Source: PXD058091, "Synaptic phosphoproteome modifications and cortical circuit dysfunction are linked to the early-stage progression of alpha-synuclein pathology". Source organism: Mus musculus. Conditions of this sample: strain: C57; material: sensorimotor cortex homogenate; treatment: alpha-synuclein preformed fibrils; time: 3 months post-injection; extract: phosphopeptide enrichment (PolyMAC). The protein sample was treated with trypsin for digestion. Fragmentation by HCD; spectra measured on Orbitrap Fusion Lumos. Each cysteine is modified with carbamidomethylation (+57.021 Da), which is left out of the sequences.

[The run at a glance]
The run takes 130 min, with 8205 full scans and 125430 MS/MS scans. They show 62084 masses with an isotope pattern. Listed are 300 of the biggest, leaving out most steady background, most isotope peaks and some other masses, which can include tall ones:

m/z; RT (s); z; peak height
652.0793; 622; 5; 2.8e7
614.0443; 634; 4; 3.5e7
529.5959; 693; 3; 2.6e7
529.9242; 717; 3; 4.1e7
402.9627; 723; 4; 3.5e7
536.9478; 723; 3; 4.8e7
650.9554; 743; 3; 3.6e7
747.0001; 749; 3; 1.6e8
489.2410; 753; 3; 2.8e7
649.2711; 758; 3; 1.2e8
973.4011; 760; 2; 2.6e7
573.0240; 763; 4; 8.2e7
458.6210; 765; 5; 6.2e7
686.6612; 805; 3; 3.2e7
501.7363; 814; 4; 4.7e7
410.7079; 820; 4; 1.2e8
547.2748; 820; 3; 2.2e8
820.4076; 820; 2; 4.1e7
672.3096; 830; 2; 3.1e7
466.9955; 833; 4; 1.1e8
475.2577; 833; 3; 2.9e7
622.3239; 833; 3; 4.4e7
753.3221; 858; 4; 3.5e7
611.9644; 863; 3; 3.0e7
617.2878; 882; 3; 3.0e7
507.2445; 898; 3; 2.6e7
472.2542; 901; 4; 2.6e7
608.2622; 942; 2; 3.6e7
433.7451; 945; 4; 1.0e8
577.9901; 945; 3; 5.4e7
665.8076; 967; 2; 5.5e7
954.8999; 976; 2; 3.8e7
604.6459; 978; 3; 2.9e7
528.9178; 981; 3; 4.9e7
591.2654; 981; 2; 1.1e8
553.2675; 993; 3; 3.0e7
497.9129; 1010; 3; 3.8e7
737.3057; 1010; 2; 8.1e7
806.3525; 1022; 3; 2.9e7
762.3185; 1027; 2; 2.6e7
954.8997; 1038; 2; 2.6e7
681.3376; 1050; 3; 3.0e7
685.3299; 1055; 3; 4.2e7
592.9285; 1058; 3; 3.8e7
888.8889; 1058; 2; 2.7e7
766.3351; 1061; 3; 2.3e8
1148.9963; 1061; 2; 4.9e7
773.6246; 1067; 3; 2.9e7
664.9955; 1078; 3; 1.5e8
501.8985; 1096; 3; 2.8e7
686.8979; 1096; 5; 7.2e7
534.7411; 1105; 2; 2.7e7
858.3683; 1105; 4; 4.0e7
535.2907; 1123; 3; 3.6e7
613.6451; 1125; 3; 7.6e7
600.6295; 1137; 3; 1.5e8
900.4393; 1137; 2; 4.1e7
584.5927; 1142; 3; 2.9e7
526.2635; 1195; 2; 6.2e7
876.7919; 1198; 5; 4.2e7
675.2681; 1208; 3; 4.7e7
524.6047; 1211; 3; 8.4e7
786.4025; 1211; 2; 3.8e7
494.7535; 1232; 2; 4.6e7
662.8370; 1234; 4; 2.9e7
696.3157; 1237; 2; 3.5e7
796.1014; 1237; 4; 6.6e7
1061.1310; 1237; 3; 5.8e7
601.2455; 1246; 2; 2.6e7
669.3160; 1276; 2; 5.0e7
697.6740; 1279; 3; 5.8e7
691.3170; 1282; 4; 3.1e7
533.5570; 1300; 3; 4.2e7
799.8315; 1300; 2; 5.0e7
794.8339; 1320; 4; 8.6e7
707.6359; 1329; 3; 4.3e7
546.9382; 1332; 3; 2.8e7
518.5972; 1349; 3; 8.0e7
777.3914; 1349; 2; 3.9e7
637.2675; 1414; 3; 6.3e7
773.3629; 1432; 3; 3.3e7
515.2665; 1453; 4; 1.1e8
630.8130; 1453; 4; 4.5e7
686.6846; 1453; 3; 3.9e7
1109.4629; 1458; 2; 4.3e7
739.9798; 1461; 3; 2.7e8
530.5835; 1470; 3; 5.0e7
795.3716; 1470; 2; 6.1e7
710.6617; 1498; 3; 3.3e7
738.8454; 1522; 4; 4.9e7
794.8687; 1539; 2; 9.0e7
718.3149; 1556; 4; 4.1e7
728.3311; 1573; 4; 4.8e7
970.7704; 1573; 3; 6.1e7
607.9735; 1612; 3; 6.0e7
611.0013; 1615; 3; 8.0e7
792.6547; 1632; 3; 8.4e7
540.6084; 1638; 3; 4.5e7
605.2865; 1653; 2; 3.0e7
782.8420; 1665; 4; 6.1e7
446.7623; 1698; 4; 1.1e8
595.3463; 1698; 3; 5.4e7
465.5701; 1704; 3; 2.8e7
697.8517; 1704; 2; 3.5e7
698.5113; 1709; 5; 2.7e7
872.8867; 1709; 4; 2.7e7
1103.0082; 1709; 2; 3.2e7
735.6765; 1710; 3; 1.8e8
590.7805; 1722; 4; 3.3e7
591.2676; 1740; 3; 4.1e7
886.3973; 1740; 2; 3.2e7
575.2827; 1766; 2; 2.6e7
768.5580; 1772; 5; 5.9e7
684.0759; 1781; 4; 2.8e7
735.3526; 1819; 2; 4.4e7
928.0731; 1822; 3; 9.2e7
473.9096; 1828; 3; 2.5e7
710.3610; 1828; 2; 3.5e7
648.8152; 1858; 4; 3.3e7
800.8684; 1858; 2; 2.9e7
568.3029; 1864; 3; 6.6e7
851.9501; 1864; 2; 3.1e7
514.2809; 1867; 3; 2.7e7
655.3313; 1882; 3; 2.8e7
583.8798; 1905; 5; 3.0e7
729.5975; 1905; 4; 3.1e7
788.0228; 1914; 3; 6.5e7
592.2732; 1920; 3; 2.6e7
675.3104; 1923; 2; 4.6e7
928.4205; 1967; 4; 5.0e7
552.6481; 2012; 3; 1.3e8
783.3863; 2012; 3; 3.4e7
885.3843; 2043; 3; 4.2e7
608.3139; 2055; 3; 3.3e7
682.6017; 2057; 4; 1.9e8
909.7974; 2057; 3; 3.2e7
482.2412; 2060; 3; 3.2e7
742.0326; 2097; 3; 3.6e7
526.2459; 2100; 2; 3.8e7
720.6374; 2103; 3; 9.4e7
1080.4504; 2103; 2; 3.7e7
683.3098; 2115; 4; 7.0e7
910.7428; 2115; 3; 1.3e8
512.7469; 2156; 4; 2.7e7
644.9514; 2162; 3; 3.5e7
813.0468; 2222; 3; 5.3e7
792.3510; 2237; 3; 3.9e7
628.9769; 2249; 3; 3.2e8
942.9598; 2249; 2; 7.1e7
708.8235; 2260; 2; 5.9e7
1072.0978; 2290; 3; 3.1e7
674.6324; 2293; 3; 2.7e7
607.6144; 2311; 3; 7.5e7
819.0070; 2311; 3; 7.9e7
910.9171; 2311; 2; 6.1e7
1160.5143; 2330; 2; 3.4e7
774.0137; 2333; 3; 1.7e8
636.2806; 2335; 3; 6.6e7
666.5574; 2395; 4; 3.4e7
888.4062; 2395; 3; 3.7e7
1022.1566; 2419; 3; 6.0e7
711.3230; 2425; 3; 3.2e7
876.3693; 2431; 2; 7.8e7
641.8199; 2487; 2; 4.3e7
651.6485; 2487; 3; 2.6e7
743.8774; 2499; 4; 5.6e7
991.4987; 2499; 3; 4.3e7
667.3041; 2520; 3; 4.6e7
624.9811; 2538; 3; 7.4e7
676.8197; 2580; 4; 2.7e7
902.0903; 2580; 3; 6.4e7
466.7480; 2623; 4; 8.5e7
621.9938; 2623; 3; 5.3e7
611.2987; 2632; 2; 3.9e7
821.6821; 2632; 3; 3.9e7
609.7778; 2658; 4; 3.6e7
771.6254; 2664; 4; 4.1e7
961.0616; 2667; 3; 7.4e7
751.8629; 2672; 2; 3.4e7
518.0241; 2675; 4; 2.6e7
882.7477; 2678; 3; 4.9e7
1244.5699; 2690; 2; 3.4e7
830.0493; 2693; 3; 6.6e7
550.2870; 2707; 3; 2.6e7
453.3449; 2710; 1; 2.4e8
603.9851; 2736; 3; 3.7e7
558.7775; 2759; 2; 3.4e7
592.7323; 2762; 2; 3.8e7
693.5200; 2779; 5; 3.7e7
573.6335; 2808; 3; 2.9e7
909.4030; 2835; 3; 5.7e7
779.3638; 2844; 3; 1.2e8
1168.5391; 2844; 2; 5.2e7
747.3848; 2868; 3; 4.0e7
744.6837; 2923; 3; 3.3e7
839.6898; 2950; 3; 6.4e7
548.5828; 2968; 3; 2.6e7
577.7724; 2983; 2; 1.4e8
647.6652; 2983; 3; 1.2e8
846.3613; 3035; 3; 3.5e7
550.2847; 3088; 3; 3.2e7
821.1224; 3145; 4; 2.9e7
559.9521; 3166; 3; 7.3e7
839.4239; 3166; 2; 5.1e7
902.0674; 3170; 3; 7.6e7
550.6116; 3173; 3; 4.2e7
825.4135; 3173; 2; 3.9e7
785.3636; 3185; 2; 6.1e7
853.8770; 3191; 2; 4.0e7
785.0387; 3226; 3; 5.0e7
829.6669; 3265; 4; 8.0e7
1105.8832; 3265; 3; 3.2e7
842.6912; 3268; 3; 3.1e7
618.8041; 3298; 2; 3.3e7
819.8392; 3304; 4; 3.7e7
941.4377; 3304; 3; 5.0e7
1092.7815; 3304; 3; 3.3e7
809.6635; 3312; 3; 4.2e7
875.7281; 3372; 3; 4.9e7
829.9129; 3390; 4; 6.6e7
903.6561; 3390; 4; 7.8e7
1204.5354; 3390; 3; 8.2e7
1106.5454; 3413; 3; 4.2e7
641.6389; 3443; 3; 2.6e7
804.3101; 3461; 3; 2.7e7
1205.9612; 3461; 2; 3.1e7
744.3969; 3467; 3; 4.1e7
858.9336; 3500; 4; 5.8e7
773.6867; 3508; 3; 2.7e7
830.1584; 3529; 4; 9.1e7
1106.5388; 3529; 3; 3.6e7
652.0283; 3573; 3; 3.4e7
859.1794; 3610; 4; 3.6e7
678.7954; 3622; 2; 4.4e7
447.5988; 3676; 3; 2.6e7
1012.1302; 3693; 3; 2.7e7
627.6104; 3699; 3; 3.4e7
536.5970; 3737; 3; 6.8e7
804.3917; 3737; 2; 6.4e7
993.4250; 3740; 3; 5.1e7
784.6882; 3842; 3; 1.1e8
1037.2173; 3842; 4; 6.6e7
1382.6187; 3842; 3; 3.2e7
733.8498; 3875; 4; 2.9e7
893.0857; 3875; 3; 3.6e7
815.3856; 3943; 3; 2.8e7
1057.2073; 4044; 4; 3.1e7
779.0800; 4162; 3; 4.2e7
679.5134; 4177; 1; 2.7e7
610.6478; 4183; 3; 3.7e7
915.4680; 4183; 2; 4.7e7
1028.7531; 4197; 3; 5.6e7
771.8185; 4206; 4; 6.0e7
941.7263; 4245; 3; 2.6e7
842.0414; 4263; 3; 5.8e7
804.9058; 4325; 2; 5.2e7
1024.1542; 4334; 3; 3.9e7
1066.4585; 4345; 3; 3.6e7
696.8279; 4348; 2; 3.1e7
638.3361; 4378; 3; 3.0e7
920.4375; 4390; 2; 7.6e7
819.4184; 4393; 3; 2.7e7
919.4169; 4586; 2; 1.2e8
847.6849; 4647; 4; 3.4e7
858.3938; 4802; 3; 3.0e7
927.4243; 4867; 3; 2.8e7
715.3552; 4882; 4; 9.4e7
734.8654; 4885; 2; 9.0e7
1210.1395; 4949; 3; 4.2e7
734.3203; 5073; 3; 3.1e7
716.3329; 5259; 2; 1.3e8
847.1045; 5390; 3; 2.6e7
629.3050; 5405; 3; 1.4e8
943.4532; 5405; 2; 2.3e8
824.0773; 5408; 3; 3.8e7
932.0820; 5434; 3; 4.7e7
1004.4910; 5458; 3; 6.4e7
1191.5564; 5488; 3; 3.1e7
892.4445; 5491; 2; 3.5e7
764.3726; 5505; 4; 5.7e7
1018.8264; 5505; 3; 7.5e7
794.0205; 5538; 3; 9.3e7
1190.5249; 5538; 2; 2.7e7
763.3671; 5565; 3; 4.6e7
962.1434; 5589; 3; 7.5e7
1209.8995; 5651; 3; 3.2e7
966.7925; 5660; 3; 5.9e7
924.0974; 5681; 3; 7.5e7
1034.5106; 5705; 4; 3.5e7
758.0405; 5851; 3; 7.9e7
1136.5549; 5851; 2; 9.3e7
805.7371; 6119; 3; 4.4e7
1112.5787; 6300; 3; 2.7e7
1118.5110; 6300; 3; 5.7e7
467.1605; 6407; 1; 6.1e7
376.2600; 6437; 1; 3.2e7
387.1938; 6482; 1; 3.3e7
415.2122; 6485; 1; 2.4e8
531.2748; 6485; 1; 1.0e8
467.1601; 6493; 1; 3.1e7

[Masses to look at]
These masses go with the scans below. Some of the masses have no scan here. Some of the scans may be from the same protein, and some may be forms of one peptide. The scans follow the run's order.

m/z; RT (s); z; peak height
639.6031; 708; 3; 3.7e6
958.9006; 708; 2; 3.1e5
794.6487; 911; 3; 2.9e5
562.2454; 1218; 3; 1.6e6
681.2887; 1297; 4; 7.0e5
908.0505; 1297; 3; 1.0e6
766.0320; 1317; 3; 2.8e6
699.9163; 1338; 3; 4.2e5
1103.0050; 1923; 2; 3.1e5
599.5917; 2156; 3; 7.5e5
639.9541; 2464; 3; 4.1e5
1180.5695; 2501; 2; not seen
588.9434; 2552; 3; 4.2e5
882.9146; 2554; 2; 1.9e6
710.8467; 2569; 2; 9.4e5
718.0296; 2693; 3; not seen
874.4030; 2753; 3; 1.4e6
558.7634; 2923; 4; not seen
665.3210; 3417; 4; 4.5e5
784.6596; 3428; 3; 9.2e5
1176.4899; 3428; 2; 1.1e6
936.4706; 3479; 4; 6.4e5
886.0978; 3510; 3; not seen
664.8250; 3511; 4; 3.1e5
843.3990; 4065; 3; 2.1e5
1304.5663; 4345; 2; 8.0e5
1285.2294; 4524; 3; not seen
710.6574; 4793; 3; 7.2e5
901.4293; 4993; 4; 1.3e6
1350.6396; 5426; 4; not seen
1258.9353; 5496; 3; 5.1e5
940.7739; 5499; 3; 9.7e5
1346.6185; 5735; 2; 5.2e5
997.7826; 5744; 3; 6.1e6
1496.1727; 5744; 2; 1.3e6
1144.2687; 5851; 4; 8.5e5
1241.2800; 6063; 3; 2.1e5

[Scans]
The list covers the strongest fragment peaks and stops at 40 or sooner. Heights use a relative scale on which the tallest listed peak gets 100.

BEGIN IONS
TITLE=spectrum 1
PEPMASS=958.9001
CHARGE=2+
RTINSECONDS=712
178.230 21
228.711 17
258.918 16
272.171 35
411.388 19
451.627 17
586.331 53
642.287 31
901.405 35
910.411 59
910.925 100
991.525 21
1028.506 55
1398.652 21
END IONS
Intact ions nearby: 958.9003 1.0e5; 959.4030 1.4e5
Sequence: YKEDADS[Phospho]PTEDGEKPR
Confidence: probable
Source protein: E3 ubiquitin-protein ligase MGRN1 (Mgrn1, Q9D074)
Peak assignments:
272.171 → y2
586.331 → y5
1028.506 → y9
642.287 → y12-98^2+

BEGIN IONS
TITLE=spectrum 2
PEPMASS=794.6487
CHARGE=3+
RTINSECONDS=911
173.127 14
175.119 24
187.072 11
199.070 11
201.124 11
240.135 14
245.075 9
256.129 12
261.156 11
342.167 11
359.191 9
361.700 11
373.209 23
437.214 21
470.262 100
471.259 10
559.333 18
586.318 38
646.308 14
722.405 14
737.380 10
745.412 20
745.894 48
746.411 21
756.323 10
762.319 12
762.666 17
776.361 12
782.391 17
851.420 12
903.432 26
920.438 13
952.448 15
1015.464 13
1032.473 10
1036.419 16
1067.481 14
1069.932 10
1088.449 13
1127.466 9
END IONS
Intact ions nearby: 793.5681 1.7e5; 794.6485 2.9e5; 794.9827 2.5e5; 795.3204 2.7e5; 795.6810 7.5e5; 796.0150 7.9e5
Sequence: KSLDSDES[Phospho]EDEDDDYQQKR
Confidence: likely
Lower-ranked matches: KS[Phospho]LDSDESEDEDDDYQQKR (unlikely); KSLDS[Phospho]DESEDEDDDYQQKR (unlikely)
The peaks do not settle the modification site.
Source protein: 28 kDa heat- and acid-stable phosphoprotein (Pdap1, Q3UHX2)
Peak assignments for the first candidate:
175.119 → y1
559.333 → y4
722.405 → y5
361.700 → y5^2+
952.448 → y7
1067.481 → y8
646.308 → b6
1088.449 → b10-98

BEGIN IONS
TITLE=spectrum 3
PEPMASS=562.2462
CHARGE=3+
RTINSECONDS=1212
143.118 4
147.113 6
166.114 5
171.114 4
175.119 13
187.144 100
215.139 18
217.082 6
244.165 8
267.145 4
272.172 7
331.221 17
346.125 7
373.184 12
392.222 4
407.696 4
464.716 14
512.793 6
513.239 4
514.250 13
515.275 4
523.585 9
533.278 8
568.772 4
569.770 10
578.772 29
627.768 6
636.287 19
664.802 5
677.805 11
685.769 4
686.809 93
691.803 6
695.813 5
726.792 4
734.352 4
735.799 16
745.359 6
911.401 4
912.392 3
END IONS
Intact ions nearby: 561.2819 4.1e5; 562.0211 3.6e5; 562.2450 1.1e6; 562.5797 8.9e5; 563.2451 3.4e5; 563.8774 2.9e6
Sequence: TLTDEVNS[Phospho]PDSDRR
Confidence: confident
Source protein: SWI/SNF complex subunit SMARCC2 (Smarcc2, Q6PDG5)
Peak assignments:
175.119 → y1
331.221 → y2
166.114 → y2^2+
533.278 → y4
267.145 → y4^2+
745.359 → y6
373.184 → y6^2+
735.799 → y12^2+
215.139 → b2
515.275 → y4-18
407.696 → y7-98^2+
464.716 → y8-98^2+
514.250 → y9-98^2+
578.772 → y10-98^2+
636.287 → y11-98^2+
686.809 → y12-98^2+
726.792 → y12-18^2+
187.144 → a2
217.082 → internal TD
346.125 → internal TDE

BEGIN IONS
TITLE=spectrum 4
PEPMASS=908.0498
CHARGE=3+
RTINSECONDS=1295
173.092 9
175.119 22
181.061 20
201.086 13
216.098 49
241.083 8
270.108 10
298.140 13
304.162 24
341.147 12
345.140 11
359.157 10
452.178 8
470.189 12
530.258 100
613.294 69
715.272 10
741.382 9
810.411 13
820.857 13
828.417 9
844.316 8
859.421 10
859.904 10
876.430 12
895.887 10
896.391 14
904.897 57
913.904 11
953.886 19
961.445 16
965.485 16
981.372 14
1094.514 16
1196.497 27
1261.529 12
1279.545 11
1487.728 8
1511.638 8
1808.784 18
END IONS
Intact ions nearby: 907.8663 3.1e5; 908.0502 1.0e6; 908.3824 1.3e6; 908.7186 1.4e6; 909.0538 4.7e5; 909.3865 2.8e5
Sequence: SQEGTAEIPAECQEEHSKT[Phospho]PEER
Confidence: confident
Source protein: 182 kDa tankyrase-1-binding protein (Tnks1bp1, P58871)
Peak assignments:
175.119 → y1
304.162 → y2
530.258 → y4
953.886 → y15^2+
216.098 → b2
345.140 → b3
613.294 → y5-98
741.382 → y6-98
828.417 → y7-98
965.485 → y8-98
1094.514 → y9-98
820.857 → y13-98^2+
1808.784 → y15-98
904.897 → y15-98^2+
961.445 → y16-98^2+
173.092 → internal TA
201.086 → internal AE
298.140 → internal PAE
359.157 → internal EGTA
715.272 → internal PAECQE

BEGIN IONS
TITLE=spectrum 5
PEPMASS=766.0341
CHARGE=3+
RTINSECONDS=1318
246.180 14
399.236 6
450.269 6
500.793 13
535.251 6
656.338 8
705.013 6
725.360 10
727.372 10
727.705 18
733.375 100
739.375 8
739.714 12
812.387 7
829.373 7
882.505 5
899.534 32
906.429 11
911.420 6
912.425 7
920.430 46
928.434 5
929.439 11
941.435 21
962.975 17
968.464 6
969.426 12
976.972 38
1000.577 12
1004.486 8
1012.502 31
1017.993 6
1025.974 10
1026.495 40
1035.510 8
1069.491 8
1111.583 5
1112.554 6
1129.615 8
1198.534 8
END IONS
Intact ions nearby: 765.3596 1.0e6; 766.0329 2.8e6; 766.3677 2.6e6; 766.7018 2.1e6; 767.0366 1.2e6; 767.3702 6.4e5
Sequence: IERQESS[Phospho]EQETPTRGELVK
Confidence: possible
Lower-ranked matches: IERQES[Phospho]SEQETPTRGELVK (possible)
The peaks do not settle the modification site.
Source protein: Spectrin beta chain (Sptbn4, Q8VIE5)
Peak assignments for the first candidate:
246.180 → y2
899.534 → y8
450.269 → y8^2+
1000.577 → y9
500.793 → y9^2+
1129.615 → y10
399.236 → b3
656.338 → b5
969.426 → b16^2+
1025.974 → b17^2+
882.505 → y8-17
725.360 → b6-18
812.387 → b7-98
941.435 → b8-98
1069.491 → b9-98
535.251 → b9-98^2+
1198.534 → b10-98
920.430 → b16-98^2+
976.972 → b17-98^2+
1026.495 → b18-98^2+
733.375 → prec-98^3+

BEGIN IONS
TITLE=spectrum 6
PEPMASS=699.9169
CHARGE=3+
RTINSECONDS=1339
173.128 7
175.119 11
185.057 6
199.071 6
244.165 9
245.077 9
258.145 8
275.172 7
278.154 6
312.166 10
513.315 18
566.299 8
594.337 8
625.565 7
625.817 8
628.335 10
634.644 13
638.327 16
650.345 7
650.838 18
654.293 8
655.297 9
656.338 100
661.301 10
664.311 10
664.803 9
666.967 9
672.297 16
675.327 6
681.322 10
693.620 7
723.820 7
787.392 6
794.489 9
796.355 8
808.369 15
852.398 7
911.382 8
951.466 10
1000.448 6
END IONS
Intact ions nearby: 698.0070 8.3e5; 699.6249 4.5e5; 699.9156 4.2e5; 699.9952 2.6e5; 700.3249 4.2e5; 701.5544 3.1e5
Sequence: S[Phospho]LDSDESEDEDDDYQQK
Confidence: possible
Lower-ranked matches: SLDSDES[Phospho]EDEDDDYQQK (unlikely); SLDS[Phospho]DESEDEDDDYQQK (unlikely)
The peaks do not settle the modification site.
Source protein: 28 kDa heat- and acid-stable phosphoprotein (Pdap1, Q3UHX2)
Peak assignments for the first candidate:
275.172 → y2
566.299 → y4
681.322 → y5
796.355 → y6
911.382 → y7
258.145 → y2-17

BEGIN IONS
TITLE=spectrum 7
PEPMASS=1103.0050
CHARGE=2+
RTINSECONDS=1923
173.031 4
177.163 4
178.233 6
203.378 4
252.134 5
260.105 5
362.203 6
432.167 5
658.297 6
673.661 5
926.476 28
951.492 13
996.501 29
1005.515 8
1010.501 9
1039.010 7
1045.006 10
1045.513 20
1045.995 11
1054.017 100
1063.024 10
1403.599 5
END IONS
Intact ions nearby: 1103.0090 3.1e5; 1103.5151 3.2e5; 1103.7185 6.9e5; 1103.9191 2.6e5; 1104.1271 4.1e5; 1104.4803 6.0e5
Sequence: not identified

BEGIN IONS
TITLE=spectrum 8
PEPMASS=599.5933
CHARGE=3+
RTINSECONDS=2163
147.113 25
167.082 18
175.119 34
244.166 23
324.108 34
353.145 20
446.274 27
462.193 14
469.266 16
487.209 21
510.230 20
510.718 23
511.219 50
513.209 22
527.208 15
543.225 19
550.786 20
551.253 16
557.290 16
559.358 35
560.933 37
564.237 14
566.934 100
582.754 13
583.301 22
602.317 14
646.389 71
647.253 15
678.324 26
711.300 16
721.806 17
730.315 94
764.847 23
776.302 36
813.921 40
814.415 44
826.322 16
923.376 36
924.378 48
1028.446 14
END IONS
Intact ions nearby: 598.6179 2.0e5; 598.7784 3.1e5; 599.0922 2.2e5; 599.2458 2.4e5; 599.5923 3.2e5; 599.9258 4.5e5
Sequence: [Gln->pyro-Glu]-QES[Phospho]ADHEGPHSLTLGR
Confidence: probable
Source protein: Spectrin beta chain (Sptbn4, Q8VIE5)
Peak assignments:
175.119 → y1
446.274 → y4
559.358 → y5
646.389 → y6
469.266 → y9^2+
602.317 → y11^2+
527.208 → b10-98^2+
566.934 → prec-98^3+

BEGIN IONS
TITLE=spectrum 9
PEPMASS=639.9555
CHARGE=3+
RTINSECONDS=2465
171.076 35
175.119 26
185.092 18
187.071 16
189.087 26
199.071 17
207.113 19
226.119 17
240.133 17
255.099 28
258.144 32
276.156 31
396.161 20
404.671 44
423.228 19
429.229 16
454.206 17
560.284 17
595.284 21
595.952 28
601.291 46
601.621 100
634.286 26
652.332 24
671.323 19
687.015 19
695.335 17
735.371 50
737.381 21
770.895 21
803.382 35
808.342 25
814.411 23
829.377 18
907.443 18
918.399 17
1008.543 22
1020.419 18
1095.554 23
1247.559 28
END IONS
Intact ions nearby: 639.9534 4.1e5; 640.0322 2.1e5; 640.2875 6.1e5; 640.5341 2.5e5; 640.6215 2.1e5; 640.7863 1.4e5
Sequence: QSGTAKIS[Phospho]FDDQHFEK
Confidence: likely
Lower-ranked matches: QSGT[Phospho]AKISFDDQHFEK (unlikely); QS[Phospho]GTAKISFDDQHFEK (unlikely)
The peaks do not settle the modification site.
Source protein: Kinesin-like protein KIF1A (Kif1a, P33173)
Peak assignments for the first candidate:
276.156 → y2
423.228 → y3
560.284 → y4
803.382 → y6
918.399 → y7
258.144 → y2-18
671.323 → y5-17
1247.559 → y10-98
199.071 → b2-17
634.286 → prec-17^3+

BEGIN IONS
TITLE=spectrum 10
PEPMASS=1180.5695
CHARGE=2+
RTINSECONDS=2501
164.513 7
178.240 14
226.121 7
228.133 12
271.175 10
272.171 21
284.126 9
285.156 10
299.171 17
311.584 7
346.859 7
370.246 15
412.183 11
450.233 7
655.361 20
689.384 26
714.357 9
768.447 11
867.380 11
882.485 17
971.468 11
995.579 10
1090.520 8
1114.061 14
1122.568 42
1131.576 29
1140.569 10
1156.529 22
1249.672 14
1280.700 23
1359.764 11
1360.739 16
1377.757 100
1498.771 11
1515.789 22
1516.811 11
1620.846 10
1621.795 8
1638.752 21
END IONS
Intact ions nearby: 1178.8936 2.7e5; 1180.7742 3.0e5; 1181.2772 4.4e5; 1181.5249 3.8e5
Sequence: LGGAVEDSSS[Phospho]PPSTLNLSGAHRK
Confidence: likely
Lower-ranked matches: LGGAVEDS[Phospho]SSPPSTLNLSGAHRK (unlikely)
The peaks do not settle the modification site.
Source protein: Caytaxin (Atcay, Q8BHE3)
Peak assignments for the first candidate:
655.361 → y6
768.447 → y7
882.485 → y8
995.579 → y9
1280.700 → y12
1377.757 → y13
689.384 → y13^2+
228.133 → b3
299.171 → b4
1360.739 → y13-17
1620.846 → y16-98
271.175 → a4
1131.576 → prec-98^2+
285.156 → internal GGAV

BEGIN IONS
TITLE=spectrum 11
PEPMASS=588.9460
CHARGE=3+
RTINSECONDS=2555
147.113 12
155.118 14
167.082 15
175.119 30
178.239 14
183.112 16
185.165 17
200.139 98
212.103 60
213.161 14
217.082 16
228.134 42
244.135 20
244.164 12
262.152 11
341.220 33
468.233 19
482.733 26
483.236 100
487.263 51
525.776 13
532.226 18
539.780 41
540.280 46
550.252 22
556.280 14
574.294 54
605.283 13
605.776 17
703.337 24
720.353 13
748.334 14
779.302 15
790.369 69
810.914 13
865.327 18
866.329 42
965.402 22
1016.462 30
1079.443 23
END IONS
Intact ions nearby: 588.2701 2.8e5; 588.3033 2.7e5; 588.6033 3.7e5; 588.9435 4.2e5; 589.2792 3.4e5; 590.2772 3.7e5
Sequence: NILVQT[Phospho]PESESPQSR
Confidence: confident
Source protein: E3 ubiquitin-protein ligase TRIM9 (Trim9, Q8C7M3)
Peak assignments:
175.119 → y1
262.152 → y2
487.263 → y4
244.135 → y4^2+
574.294 → y5
703.337 → y6
790.369 → y7
1016.462 → y9
228.134 → b2
341.220 → b3
550.252 → y10-98^2+
720.353 → y13-98^2+
200.139 → a2
556.280 → prec-98^3+
185.165 → internal LV-28
213.161 → internal LV
217.082 → internal ES

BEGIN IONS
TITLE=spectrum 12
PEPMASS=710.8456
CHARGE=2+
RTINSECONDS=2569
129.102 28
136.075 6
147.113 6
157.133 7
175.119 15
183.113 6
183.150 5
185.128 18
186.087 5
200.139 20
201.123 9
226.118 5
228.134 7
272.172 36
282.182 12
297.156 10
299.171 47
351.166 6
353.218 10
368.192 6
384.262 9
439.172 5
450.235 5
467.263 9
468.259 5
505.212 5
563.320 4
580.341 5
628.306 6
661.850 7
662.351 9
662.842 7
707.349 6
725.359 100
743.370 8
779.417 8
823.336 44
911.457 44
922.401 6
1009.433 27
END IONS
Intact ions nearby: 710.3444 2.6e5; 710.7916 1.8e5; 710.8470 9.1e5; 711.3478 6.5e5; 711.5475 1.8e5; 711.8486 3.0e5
Sequence: LANISVPASES[Phospho]PR
Confidence: probable
Source protein: 182 kDa tankyrase-1-binding protein (Tnks1bp1, P58871)
Peak assignments:
175.119 → y1
272.172 → y2
439.172 → y3
823.336 → y7
922.401 → y8
1009.433 → y9
185.128 → b2
299.171 → b3
628.306 → y6-98
725.359 → y7-98
911.457 → y9-98
580.341 → b6-18
157.133 → a2
661.850 → prec-98^2+
183.113 → internal IS-18
186.087 → internal AN
200.139 → internal NI-28
201.123 → internal IS
228.134 → internal NI
662.351 → prec-98^2+ iso1

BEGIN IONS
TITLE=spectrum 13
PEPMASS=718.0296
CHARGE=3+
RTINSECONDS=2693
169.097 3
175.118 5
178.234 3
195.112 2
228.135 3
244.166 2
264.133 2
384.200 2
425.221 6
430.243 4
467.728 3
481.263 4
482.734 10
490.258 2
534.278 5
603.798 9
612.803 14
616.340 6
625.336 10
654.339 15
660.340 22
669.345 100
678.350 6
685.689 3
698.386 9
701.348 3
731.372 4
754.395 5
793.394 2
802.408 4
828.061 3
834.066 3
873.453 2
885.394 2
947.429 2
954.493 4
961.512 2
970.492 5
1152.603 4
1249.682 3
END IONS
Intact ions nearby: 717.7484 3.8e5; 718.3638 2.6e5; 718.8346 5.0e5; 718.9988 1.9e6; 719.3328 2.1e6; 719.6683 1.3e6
Sequence: LGGAVEDSSSPPSTLNLSGAHR
Confidence: probable
Source protein: Caytaxin (Atcay, Q8BHE3)
Peak assignments:
175.118 → y1
754.395 → y7
1152.603 → y11
625.336 → y12^2+
228.135 → b3
660.340 → y13-17^2+
885.394 → b10-18

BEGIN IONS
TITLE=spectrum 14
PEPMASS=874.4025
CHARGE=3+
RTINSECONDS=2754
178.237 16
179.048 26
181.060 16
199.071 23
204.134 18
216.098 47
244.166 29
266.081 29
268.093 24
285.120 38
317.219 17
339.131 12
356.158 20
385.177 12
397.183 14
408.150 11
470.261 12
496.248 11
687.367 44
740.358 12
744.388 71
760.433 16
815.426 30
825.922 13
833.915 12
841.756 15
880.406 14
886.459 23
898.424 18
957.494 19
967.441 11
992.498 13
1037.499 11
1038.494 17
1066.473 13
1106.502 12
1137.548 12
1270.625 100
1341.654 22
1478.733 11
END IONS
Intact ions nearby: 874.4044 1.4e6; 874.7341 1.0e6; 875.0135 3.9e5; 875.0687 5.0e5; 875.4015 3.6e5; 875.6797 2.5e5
Sequence: SQSASS[Phospho]IDVSTHAPSEAAAGPGSELGK
Confidence: unlikely
Lower-ranked matches: SQS[Phospho]ASSIDVSTHAPSEAAAGPGSELGK (unlikely); SQSAS[Phospho]SIDVSTHAPSEAAAGPGSELGK (unlikely); SQSASSIDVS[Phospho]THAPSEAAAGPGSELGK (unlikely)
The peaks do not settle the modification site.
Source protein: Phosphatidylinositide phosphatase SAC2 (Inpp5f, Q8CDA1)
Peak assignments for the first candidate:
204.134 → y2
317.219 → y3
687.367 → y7
744.388 → y8
815.426 → y9
886.459 → y10
957.494 → y11
1270.625 → y14
1341.654 → y15
1478.733 → y16
833.915 → y18^2+
216.098 → b2
199.071 → b2-17
285.120 → b3-18
356.158 → b4-18
967.441 → b21-98^2+
397.183 → internal STHA

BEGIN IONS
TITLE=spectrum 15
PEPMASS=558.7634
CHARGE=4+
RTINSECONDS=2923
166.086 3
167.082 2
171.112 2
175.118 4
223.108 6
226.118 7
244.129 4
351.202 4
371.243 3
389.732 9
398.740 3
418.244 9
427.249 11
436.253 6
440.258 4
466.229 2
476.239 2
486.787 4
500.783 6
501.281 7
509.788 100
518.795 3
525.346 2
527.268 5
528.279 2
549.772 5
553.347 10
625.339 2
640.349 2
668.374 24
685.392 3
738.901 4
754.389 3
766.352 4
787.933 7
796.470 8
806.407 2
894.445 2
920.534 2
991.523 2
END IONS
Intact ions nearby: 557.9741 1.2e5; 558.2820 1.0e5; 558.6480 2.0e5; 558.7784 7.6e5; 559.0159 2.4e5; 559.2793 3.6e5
Relative to scan 13, this peptide measures about 79.96 Da heavier. Recurring here: that scan's y1, y7 and y12^2+.
Sequence: LGGAVEDSSS[Phospho]PPSTLNLSGAHR
Confidence: likely
Lower-ranked matches: LGGAVEDS[Phospho]SSPPSTLNLSGAHR (unlikely); LGGAVEDSS[Phospho]SPPSTLNLSGAHR (unlikely)
The peaks do not settle the modification site.
Source protein: Caytaxin (Atcay, Q8BHE3)
Peak assignments for the first candidate:
175.118 → y1
527.268 → y5
640.349 → y6
754.389 → y7
528.279 → y10^2+
625.339 → y12^2+
171.112 → b2

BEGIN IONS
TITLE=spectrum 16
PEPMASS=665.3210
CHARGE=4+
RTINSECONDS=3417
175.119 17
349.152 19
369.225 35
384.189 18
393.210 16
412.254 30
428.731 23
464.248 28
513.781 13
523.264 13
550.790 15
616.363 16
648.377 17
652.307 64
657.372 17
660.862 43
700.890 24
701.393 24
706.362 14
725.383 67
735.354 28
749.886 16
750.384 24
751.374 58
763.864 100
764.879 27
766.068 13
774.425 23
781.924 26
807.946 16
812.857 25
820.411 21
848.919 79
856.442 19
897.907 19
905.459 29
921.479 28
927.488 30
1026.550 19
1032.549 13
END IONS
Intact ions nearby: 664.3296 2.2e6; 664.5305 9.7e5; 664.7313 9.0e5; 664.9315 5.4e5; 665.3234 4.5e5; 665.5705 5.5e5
Sequence: HSLGQEVIGIGGS[Phospho]QDESEVPVRER
Confidence: probable
Source protein: 182 kDa tankyrase-1-binding protein (Tnks1bp1, P58871)
Peak assignments:
175.119 → y1
550.790 → y9^2+
812.857 → y14^2+
897.907 → y16^2+
523.264 → b5
652.307 → b6
751.374 → b7
921.479 → b9
369.225 → y6-18^2+
735.354 → y13-98^2+
763.864 → y14-98^2+
820.411 → y15-98^2+
848.919 → y16-98^2+
905.459 → y17-98^2+

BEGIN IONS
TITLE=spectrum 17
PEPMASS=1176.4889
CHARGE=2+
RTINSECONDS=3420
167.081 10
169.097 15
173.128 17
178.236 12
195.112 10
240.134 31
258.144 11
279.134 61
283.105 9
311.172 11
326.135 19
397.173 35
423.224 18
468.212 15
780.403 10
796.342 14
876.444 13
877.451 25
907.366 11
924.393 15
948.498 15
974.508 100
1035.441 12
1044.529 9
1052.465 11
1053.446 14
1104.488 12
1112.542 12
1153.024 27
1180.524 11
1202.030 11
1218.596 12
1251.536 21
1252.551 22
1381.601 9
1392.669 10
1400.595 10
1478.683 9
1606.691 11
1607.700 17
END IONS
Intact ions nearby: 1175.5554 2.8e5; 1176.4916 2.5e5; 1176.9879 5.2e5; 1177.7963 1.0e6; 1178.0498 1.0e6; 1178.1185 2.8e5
Sequence: SLSSGFS[Phospho]PEEAQQQDEEFEK
Confidence: possible
Lower-ranked matches: SLSS[Phospho]GFSPEEAQQQDEEFEK (unlikely); S[Phospho]LSSGFSPEEAQQQDEEFEK (unlikely); SLS[Phospho]SGFSPEEAQQQDEEFEK (unlikely)
The peaks do not settle the modification site.
Source protein: 182 kDa tankyrase-1-binding protein (Tnks1bp1, P58871)
Peak assignments for the first candidate:
423.224 → y3
796.342 → y6
924.393 → y7
1052.465 → y8
1180.524 → y9
1251.536 → y10
1606.691 → y13
258.144 → y2-18
907.366 → y7-17
1035.441 → y8-17
173.128 → a2
1607.700 → y13 iso1

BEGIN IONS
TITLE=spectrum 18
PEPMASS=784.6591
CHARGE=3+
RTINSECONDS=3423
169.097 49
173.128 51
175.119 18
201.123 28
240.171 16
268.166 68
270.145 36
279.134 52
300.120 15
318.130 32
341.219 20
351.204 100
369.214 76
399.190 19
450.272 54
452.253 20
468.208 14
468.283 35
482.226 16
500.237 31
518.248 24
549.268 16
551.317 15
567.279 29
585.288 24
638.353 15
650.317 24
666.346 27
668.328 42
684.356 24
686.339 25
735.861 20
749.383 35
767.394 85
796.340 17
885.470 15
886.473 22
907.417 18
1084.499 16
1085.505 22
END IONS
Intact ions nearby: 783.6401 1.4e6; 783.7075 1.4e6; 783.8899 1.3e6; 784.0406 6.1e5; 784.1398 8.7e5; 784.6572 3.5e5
Sequence: SLSSGFS[Phospho]PEEAQQQDEEFEK
Confidence: possible
Lower-ranked matches: SLS[Phospho]SGFSPEEAQQQDEEFEK (unlikely)
The peaks do not settle the modification site.
Source protein: 182 kDa tankyrase-1-binding protein (Tnks1bp1, P58871), if the peptide is right
Peak assignments for the first candidate:
796.340 → y6
201.123 → b2
270.145 → b3-18
173.128 → a2

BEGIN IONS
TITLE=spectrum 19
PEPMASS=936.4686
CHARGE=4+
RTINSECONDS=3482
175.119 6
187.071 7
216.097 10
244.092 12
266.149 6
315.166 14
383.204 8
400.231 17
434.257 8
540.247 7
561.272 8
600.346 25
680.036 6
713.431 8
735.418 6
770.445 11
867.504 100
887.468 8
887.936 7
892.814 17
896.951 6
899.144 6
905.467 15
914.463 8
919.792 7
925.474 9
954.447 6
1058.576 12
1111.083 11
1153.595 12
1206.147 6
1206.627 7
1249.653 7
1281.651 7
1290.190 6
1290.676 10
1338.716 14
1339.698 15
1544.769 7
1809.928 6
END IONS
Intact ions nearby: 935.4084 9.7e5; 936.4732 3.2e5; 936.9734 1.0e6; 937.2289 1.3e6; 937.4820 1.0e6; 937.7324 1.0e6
Sequence: GEGVSQVGPGTPPAPES[Phospho]PRKPISGVQGNDPGISLPQR
Confidence: probable
Source protein: 182 kDa tankyrase-1-binding protein (Tnks1bp1, P58871)
Peak assignments:
175.119 → y1
400.231 → y3
600.346 → y5
713.431 → y6
770.445 → y7
867.504 → y8
434.257 → y8^2+
1153.595 → y11
1281.651 → y12
1058.576 → y20^2+
925.474 → y26^3+
187.071 → b2
244.092 → b3
383.204 → y3-17
1206.147 → y23-98^2+
1290.190 → y25-98^2+
1338.716 → y26-98^2+
540.247 → b6-18
216.097 → a3
266.149 → internal PPA
315.166 → internal VSQ

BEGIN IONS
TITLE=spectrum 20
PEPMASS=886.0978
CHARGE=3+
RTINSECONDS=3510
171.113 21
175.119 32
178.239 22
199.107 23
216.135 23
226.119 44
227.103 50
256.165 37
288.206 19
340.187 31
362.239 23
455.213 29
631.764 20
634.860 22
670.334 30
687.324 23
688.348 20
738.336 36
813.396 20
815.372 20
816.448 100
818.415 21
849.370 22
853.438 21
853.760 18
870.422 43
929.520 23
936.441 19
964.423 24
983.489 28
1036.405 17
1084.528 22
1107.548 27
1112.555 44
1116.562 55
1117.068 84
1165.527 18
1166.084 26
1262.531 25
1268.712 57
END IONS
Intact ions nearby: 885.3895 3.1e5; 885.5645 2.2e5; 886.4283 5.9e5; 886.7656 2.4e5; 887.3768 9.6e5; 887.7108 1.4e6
Sequence: TPQPCSRPAS[Phospho]PEPELLPELDSKK
Confidence: likely
Lower-ranked matches: TPQPCS[Phospho]RPASPEPELLPELDSKK (unlikely)
The peaks do not settle the modification site.
Source protein: Kinesin-like protein KIF1A (Kif1a, P33173)
Peak assignments for the first candidate:
362.239 → y3
816.448 → y7
929.520 → y8
1268.712 → y11
634.860 → y11^2+
199.107 → b2
1116.562 → y20-98^2+
171.113 → a2
853.438 → prec-98^3+
340.187 → internal PEL
455.213 → internal PELD
1117.068 → y20-98^2+ iso1

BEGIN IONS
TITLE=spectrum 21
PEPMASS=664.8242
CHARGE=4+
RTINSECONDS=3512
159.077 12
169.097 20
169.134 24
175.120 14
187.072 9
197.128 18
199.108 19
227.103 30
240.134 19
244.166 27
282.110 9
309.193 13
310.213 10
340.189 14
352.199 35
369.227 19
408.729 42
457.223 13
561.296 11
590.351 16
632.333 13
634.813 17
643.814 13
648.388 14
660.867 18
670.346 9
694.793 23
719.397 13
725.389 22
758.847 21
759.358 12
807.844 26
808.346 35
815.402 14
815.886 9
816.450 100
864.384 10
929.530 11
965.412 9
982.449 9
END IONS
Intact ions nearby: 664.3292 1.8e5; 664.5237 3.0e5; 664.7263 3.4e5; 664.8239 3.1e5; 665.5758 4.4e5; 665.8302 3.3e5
Sequence: TPQPCSRPAS[Phospho]PEPELLPELDSKK
Confidence: likely
Lower-ranked matches: TPQPCS[Phospho]RPASPEPELLPELDSKK (unlikely)
The peaks do not settle the modification site.
Source protein: Kinesin-like protein KIF1A (Kif1a, P33173)
Peak assignments for the first candidate:
590.351 → y5
719.397 → y6
816.450 → y7
408.729 → y7^2+
929.530 → y8
199.108 → b2
694.793 → b12^2+
807.844 → b14^2+
864.384 → b15^2+
758.847 → b14-98^2+
815.402 → b15-98^2+
340.189 → internal PEL
670.346 → internal PELDSK
808.346 → b14^2+ iso1

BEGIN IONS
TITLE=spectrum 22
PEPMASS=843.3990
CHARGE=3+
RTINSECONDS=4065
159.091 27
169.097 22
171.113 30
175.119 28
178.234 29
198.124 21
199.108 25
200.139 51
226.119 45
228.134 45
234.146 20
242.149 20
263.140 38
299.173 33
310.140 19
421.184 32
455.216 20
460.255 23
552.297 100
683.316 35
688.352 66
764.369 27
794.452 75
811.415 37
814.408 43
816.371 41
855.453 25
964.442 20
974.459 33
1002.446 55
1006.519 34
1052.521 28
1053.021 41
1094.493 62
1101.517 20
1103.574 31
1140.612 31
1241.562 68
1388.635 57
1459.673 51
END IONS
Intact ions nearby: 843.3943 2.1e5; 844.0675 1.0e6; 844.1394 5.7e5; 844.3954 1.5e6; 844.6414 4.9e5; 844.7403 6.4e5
Sequence: TPQPCSRPAS[Phospho]PEPELLPELDSK
Confidence: possible
Lower-ranked matches: TPQPCS[Phospho]RPASPEPELLPELDSK (unlikely)
The peaks do not settle the modification site.
Source protein: Kinesin-like protein KIF1A (Kif1a, P33173), if the peptide is right
Peak assignments for the first candidate:
234.146 → y2
688.352 → y6
1140.612 → y10
1101.517 → y19^2+
199.108 → b2
964.442 → y17-17^2+
1052.521 → y19-98^2+
310.140 → b3-17
171.113 → a2
299.173 → a3
1053.021 → y19-98^2+ iso1

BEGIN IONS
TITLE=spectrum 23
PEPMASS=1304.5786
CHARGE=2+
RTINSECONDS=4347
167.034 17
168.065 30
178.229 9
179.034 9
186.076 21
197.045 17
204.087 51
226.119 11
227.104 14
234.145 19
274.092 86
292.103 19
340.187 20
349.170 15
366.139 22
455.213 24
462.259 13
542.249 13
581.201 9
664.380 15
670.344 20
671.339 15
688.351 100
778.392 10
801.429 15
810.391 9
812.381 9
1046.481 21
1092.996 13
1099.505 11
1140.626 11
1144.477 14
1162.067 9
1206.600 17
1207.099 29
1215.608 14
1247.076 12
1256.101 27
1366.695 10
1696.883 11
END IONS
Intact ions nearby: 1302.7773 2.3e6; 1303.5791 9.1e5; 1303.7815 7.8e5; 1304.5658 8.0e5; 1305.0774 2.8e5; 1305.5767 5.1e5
Sequence: T[Phospho]PQPCSRPAS[Phospho]PEPELLPELDSK
Confidence: likely
Lower-ranked matches: T[Phospho]PQPCS[Phospho]RPASPEPELLPELDSK (unlikely); TPQPCS[Phospho]RPAS[Phospho]PEPELLPELDSK (unlikely)
The peaks do not settle the modification site.
Source protein: Kinesin-like protein KIF1A (Kif1a, P33173)
Peak assignments for the first candidate:
234.145 → y2
349.170 → y3
462.259 → y4
688.351 → y6
801.429 → y7
1140.626 → y10
1366.695 → y12
670.344 → y6-18
1092.996 → y19-17^2+
1144.477 → b10-98
340.187 → internal PEL
455.213 → internal PELD
542.249 → internal PELDS

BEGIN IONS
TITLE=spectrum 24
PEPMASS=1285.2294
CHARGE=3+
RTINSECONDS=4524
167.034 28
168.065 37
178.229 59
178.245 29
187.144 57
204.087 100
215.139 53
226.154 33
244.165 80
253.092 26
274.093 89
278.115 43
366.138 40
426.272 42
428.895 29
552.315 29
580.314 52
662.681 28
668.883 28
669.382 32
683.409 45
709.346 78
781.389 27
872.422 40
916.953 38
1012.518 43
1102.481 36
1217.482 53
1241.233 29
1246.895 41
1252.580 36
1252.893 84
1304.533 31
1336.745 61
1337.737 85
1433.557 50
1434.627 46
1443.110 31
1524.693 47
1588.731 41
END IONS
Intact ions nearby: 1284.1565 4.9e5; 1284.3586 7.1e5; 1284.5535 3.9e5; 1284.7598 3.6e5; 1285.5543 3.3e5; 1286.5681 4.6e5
Sequence: TLLDHEYDDDSEYNVDSYNMPVKDVDKELS[Phospho]PK
Confidence: probable
Source protein: Clavesin-2 (Clvs2, Q8BG92)
Peak assignments:
244.165 → y2
781.389 → y6
215.139 → b2
580.314 → b5
709.346 → b6
872.422 → b7
1102.481 → b9
1217.482 → b10
1304.533 → b11
1433.557 → b12
226.154 → y2-18
426.272 → y4-98
683.409 → y6-98
1012.518 → y9-98
1336.745 → y12-98
668.883 → y12-98^2+
187.144 → a2
552.315 → a5
1252.580 → prec-98^3+
253.092 → internal DH
278.115 → internal YN
669.382 → y12-98^2+ iso1

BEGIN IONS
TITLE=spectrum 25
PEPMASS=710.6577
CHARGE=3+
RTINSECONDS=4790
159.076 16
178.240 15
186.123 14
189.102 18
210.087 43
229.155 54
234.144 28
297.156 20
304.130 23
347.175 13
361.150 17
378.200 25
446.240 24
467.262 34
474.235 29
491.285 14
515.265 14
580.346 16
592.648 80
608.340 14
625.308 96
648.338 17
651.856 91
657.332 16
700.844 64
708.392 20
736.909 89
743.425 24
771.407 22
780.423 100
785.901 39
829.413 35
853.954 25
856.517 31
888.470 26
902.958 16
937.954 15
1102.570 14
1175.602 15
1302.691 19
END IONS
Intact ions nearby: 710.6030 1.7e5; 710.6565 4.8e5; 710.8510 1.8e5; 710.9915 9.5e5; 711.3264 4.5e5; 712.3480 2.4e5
Sequence: ASS[Phospho]FSGISILTRGDS[Phospho]IGSSK
Confidence: possible
Lower-ranked matches: ASS[Phospho]FSGISILT[Phospho]RGDSIGSSK (unlikely); AS[Phospho]SFSGISILTRGDS[Phospho]IGSSK (unlikely); AS[Phospho]SFSGISILT[Phospho]RGDSIGSSK (unlikely)
The peaks do not settle the modification site.
Source protein: R3H domain-containing protein 2 (R3hdm2, Q80TM6)
Peak assignments for the first candidate:
234.144 → y2
378.200 → y4
491.285 → y5
657.332 → y12^2+
700.844 → y13^2+
785.901 → y15^2+
829.413 → y16^2+
902.958 → y17^2+
159.076 → b2
888.470 → y9-98
1102.570 → y11-98
608.340 → y12-98^2+
648.338 → y12-18^2+
1302.691 → y13-98
651.856 → y13-98^2+
708.392 → y14-98^2+
736.909 → y15-98^2+
780.423 → y16-98^2+
853.954 → y17-98^2+

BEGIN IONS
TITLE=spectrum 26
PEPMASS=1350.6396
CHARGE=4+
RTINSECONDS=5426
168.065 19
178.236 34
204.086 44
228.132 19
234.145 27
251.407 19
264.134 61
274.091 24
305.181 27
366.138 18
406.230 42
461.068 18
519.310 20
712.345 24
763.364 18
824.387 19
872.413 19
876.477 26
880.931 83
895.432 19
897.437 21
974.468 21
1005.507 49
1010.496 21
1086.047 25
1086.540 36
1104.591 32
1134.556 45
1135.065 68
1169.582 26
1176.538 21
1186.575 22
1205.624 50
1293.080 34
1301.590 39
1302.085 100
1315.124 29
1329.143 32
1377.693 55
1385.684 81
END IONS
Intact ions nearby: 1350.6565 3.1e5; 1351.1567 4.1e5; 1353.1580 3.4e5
Sequence: none found

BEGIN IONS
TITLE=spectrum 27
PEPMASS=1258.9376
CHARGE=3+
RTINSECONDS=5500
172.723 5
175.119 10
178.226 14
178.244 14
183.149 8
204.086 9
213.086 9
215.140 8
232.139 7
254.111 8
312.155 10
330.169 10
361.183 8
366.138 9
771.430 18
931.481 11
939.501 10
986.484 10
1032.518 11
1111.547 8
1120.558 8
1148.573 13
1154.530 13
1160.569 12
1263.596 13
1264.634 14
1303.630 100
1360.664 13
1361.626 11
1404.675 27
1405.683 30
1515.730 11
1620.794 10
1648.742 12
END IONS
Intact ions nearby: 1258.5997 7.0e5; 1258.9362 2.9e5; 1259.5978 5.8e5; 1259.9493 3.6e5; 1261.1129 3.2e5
Sequence: LSEMSVTLMRDPSMS[Phospho]PLGAATLTPSSTCPSLIEGR with an M+2 precursor
Confidence: likely
Lower-ranked matches: LSEMSVTLMRDPS[Phospho]MSPLGAATLTPSSTCPSLIEGR with an M+2 precursor (unlikely); LSEMSVTLMRDPSMSPLGAAT[Phospho]LTPSSTCPSLIEGR with an M+2 precursor (unlikely)
The peaks do not settle the modification site.
Source protein: Kinesin-like protein KIF1A (Kif1a, P33173)
Peak assignments for the first candidate:
175.119 → y1
232.139 → y2
361.183 → y3
771.430 → y7
931.481 → y8
1032.518 → y9
1303.630 → y12
1404.675 → y13
330.169 → b3
1148.573 → b10
1263.596 → b11
1360.664 → b12
1154.530 → y22-18^2+
312.155 → b3-18
213.086 → internal DP
215.140 → internal TL
1405.683 → y13 iso1

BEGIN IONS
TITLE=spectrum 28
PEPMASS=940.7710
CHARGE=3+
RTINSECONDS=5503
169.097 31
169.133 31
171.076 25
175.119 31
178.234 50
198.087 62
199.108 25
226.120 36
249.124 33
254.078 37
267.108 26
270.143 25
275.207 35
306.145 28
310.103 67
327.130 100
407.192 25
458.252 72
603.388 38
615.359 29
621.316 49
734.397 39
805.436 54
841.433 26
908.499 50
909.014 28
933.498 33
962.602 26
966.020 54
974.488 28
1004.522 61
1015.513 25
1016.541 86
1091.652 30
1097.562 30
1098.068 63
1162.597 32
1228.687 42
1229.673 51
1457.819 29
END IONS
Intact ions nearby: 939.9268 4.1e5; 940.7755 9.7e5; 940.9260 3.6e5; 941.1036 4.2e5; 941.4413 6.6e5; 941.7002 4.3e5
Sequence: DSS[Phospho]QEYTDSTGIDLHEFLVNTLKK
Confidence: possible
Lower-ranked matches: DS[Phospho]SQEYTDSTGIDLHEFLVNTLKK (unlikely)
The peaks do not settle the modification site.
Source protein: R3H domain-containing protein 2 (R3hdm2, Q80TM6), if the peptide is right
Peak assignments for the first candidate:
275.207 → y2
603.388 → y5
962.602 → y8
1091.652 → y9
1228.687 → y10
1097.562 → y19^2+
805.436 → y14-17^2+
1098.068 → y19^2+ iso1

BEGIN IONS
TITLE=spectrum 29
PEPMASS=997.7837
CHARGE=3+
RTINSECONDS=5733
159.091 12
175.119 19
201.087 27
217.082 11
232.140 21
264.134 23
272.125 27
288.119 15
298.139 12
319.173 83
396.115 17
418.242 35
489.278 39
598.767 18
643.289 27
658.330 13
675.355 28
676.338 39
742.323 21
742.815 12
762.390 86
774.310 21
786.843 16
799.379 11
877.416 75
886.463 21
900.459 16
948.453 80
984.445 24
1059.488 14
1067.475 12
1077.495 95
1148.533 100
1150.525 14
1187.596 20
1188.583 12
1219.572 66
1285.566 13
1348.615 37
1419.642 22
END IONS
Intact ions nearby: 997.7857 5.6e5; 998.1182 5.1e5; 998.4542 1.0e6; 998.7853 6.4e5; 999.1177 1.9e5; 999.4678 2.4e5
Sequence: LDS[Phospho]PPPSPITEASEAAEAAEADSWAVSGR
Confidence: probable
Lower-ranked matches: LDSPPPS[Phospho]PITEASEAAEAAEADSWAVSGR (unlikely)
The peaks do not settle the modification site.
Source protein: 182 kDa tankyrase-1-binding protein (Tnks1bp1, P58871)
Peak assignments for the first candidate:
175.119 → y1
232.140 → y2
319.173 → y3
418.242 → y4
489.278 → y5
675.355 → y6
762.390 → y7
877.416 → y8
948.453 → y9
1077.495 → y10
1148.533 → y11
1219.572 → y12
1348.615 → y13
1419.642 → y14
396.115 → b3
774.310 → b7
984.445 → b9
1285.566 → b12
658.330 → y6-17
1059.488 → y10-18
298.139 → b3-98
886.463 → b9-98
1067.475 → b10-18
1187.596 → b12-98
201.087 → internal EA
217.082 → internal SE
272.125 → internal EAA
288.119 → internal EAS
159.091 → imm W

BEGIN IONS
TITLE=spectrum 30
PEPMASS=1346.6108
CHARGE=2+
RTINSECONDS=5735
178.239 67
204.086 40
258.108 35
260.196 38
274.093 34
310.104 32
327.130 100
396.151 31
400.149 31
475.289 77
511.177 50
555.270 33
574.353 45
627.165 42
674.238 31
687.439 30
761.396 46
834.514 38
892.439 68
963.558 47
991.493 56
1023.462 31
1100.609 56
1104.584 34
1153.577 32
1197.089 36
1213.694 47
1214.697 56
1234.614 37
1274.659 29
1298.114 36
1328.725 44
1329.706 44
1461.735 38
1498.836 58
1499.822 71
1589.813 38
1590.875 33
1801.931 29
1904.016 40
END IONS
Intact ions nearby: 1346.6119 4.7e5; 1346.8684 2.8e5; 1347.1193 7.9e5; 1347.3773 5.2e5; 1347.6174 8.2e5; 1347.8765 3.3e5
Sequence: DSS[Phospho]QEYTDSTGIDLHEFLVNTLK
Confidence: possible
Lower-ranked matches: DS[Phospho]SQEYTDSTGIDLHEFLVNTLK (possible)
The peaks do not settle the modification site.
Source protein: R3H domain-containing protein 2 (R3hdm2, Q80TM6)
Peak assignments for the first candidate:
260.196 → y2
475.289 → y4
574.353 → y5
687.439 → y6
834.514 → y7
963.558 → y8
1100.609 → y9
1213.694 → y10
1328.725 → y11
1498.836 → y13
1801.931 → y16
627.165 → b5
1153.577 → y20-17^2+
400.149 → b4-98
1214.697 → y10 iso1

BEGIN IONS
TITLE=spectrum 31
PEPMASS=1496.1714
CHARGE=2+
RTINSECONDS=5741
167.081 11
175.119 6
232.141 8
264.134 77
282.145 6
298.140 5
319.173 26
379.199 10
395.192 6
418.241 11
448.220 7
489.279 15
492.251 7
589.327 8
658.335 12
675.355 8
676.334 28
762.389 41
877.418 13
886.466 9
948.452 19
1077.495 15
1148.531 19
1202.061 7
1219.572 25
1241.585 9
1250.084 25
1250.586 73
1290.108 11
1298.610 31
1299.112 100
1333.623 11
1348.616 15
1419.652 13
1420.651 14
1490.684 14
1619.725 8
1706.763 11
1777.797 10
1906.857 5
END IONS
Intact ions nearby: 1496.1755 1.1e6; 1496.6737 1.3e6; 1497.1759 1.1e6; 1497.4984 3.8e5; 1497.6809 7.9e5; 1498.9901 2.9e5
The same neutral mass as scan 29, at another charge and at about the same time. The peaks in common include scan 29's y7, y8, y9, y10, y11, y12, y13 and y14.
Sequence: LDS[Phospho]PPPSPITEASEAAEAAEADSWAVSGR
Confidence: probable
Source protein: 182 kDa tankyrase-1-binding protein (Tnks1bp1, P58871)
Peak assignments:
175.119 → y1
232.141 → y2
319.173 → y3
418.241 → y4
489.279 → y5
675.355 → y6
762.389 → y7
877.418 → y8
948.452 → y9
1077.495 → y10
1148.531 → y11
1219.572 → y12
1348.616 → y13
1419.652 → y14
1490.684 → y15
1619.725 → y16
1706.763 → y17
1777.797 → y18
1906.857 → y19
1250.084 → y25^2+
1298.610 → y26^2+
658.335 → y6-17
1290.108 → y26-17^2+
298.140 → b3-98
395.192 → b4-98
492.251 → b5-98
676.334 → b7-98
886.466 → b9-98
264.134 → internal PPS-18
282.145 → internal PPS
379.199 → internal PPPS
1420.651 → y14 iso1

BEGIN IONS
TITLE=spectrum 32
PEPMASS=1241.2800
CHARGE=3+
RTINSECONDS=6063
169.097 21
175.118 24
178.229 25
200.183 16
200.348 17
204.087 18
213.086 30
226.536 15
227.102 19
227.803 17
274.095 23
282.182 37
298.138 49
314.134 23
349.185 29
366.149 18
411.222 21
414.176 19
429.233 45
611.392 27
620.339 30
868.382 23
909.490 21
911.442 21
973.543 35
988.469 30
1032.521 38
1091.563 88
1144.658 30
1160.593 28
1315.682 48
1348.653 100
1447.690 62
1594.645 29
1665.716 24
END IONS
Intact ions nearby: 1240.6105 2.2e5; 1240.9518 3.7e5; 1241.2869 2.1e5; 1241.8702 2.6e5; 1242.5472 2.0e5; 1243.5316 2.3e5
Sequence: LRDLLYAQGLGDITDMTNALVGMS[Phospho]PSSSLSALSSR with an M+2 precursor
Confidence: probable
Source protein: Kinesin-like protein KIF1A (Kif1a, P33173)
Peak assignments:
175.118 → y1
349.185 → y3
620.339 → y6
1091.563 → y11
611.392 → b5
973.543 → b8
1315.682 → b12
1160.593 → y12-98
1348.653 → y14-98

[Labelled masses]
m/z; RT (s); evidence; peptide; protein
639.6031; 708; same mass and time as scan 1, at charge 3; YKEDADS[Phospho]PTEDGEKPR; Mgrn1
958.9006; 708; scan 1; YKEDADS[Phospho]PTEDGEKPR; Mgrn1
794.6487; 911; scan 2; KSLDSDES[Phospho]EDEDDDYQQKR (site uncertain); Pdap1
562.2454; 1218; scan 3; TLTDEVNS[Phospho]PDSDRR; Smarcc2
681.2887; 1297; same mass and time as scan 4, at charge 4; SQEGTAEIPAECQEEHSKT[Phospho]PEER; Tnks1bp1
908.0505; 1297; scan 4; SQEGTAEIPAECQEEHSKT[Phospho]PEER; Tnks1bp1
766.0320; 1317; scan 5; IERQESS[Phospho]EQETPTRGELVK (site uncertain); Sptbn4
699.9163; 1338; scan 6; S[Phospho]LDSDESEDEDDDYQQK (site uncertain); Pdap1
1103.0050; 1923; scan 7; unknown; -
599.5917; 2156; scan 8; [Gln->pyro-Glu]-QES[Phospho]ADHEGPHSLTLGR; Sptbn4
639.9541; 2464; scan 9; QSGTAKIS[Phospho]FDDQHFEK (site uncertain); Kif1a
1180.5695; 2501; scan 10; LGGAVEDSSS[Phospho]PPSTLNLSGAHRK (site uncertain); Atcay
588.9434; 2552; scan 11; NILVQT[Phospho]PESESPQSR; Trim9
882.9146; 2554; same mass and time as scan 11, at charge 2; NILVQT[Phospho]PESESPQSR; Trim9
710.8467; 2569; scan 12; LANISVPASES[Phospho]PR; Tnks1bp1
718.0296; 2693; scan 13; LGGAVEDSSSPPSTLNLSGAHR; Atcay
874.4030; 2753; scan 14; SQSASS[Phospho]IDVSTHAPSEAAAGPGSELGK (site uncertain); Inpp5f
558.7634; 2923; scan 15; LGGAVEDSSS[Phospho]PPSTLNLSGAHR (site uncertain); Atcay
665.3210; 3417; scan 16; HSLGQEVIGIGGS[Phospho]QDESEVPVRER; Tnks1bp1
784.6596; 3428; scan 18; SLSSGFS[Phospho]PEEAQQQDEEFEK (only a guess); Tnks1bp1, if the peptide is right
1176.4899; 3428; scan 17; SLSSGFS[Phospho]PEEAQQQDEEFEK (site uncertain); Tnks1bp1
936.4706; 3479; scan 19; GEGVSQVGPGTPPAPES[Phospho]PRKPISGVQGNDPGISLPQR; Tnks1bp1
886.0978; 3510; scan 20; TPQPCSRPAS[Phospho]PEPELLPELDSKK (site uncertain); Kif1a
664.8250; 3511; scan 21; TPQPCSRPAS[Phospho]PEPELLPELDSKK (site uncertain); Kif1a
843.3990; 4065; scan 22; TPQPCSRPAS[Phospho]PEPELLPELDSK (only a guess); Kif1a, if the peptide is right
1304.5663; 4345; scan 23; T[Phospho]PQPCSRPAS[Phospho]PEPELLPELDSK (site uncertain); Kif1a
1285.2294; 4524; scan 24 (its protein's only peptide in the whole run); TLLDHEYDDDSEYNVDSYNMPVKDVDKELS[Phospho]PK; Clvs2 (rests on one peptide)
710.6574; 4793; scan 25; ASS[Phospho]FSGISILTRGDS[Phospho]IGSSK (site uncertain); R3hdm2
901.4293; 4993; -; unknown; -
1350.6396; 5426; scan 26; unknown; -
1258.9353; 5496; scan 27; LSEMSVTLMRDPSMS[Phospho]PLGAATLTPSSTCPSLIEGR with an M+2 precursor (site uncertain); Kif1a
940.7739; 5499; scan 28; DSS[Phospho]QEYTDSTGIDLHEFLVNTLKK (only a guess); R3hdm2, if the peptide is right
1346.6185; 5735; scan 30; DSS[Phospho]QEYTDSTGIDLHEFLVNTLK (site uncertain); R3hdm2
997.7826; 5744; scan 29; LDS[Phospho]PPPSPITEASEAAEAAEADSWAVSGR (site uncertain); Tnks1bp1
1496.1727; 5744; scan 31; LDS[Phospho]PPPSPITEASEAAEAAEADSWAVSGR; Tnks1bp1
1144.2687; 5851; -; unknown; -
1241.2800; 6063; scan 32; LRDLLYAQGLGDITDMTNALVGMS[Phospho]PSSSLSALSSR with an M+2 precursor; Kif1a

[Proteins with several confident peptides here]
- Scans 2 and 6: 2 peptides of 28 kDa heat- and acid-stable phosphoprotein (Pdap1, Q3UHX2). These scans cover residues 56-74 of its 181 residues.
- Scans 4, 12, 16, 17, 19, 29 and 31: 6 peptides of 182 kDa tankyrase-1-binding protein (Tnks1bp1, P58871). These scans cover residues 220-242, 290-302, 494-559, 795-818 and 974-993 of its 1720 residues. Scan 18 may belong here too.
- Scans 5 and 8: 2 peptides of Spectrin beta chain (Sptbn4, Q8VIE5). These scans cover residues 2266-2281 and 2296-2314 of its 2561 residues.
- Scans 9, 20, 21, 23, 27 and 32: 5 peptides of Kinesin-like protein KIF1A (Kif1a, P33173). These scans cover residues 379-413, 905-920, 1486-1520 and 1528-1550 of its 1695 residues. Scan 22 may belong here too.
- Scans 10, 13 and 15: 2 peptides of Caytaxin (Atcay, Q8BHE3). These scans cover residues 37-59 of its 372 residues.
- Scans 25 and 30: 2 peptides of R3H domain-containing protein 2 (R3hdm2, Q80TM6). These scans cover residues 141-163 and 379-398 of its 1044 residues. Scan 28 may belong here too.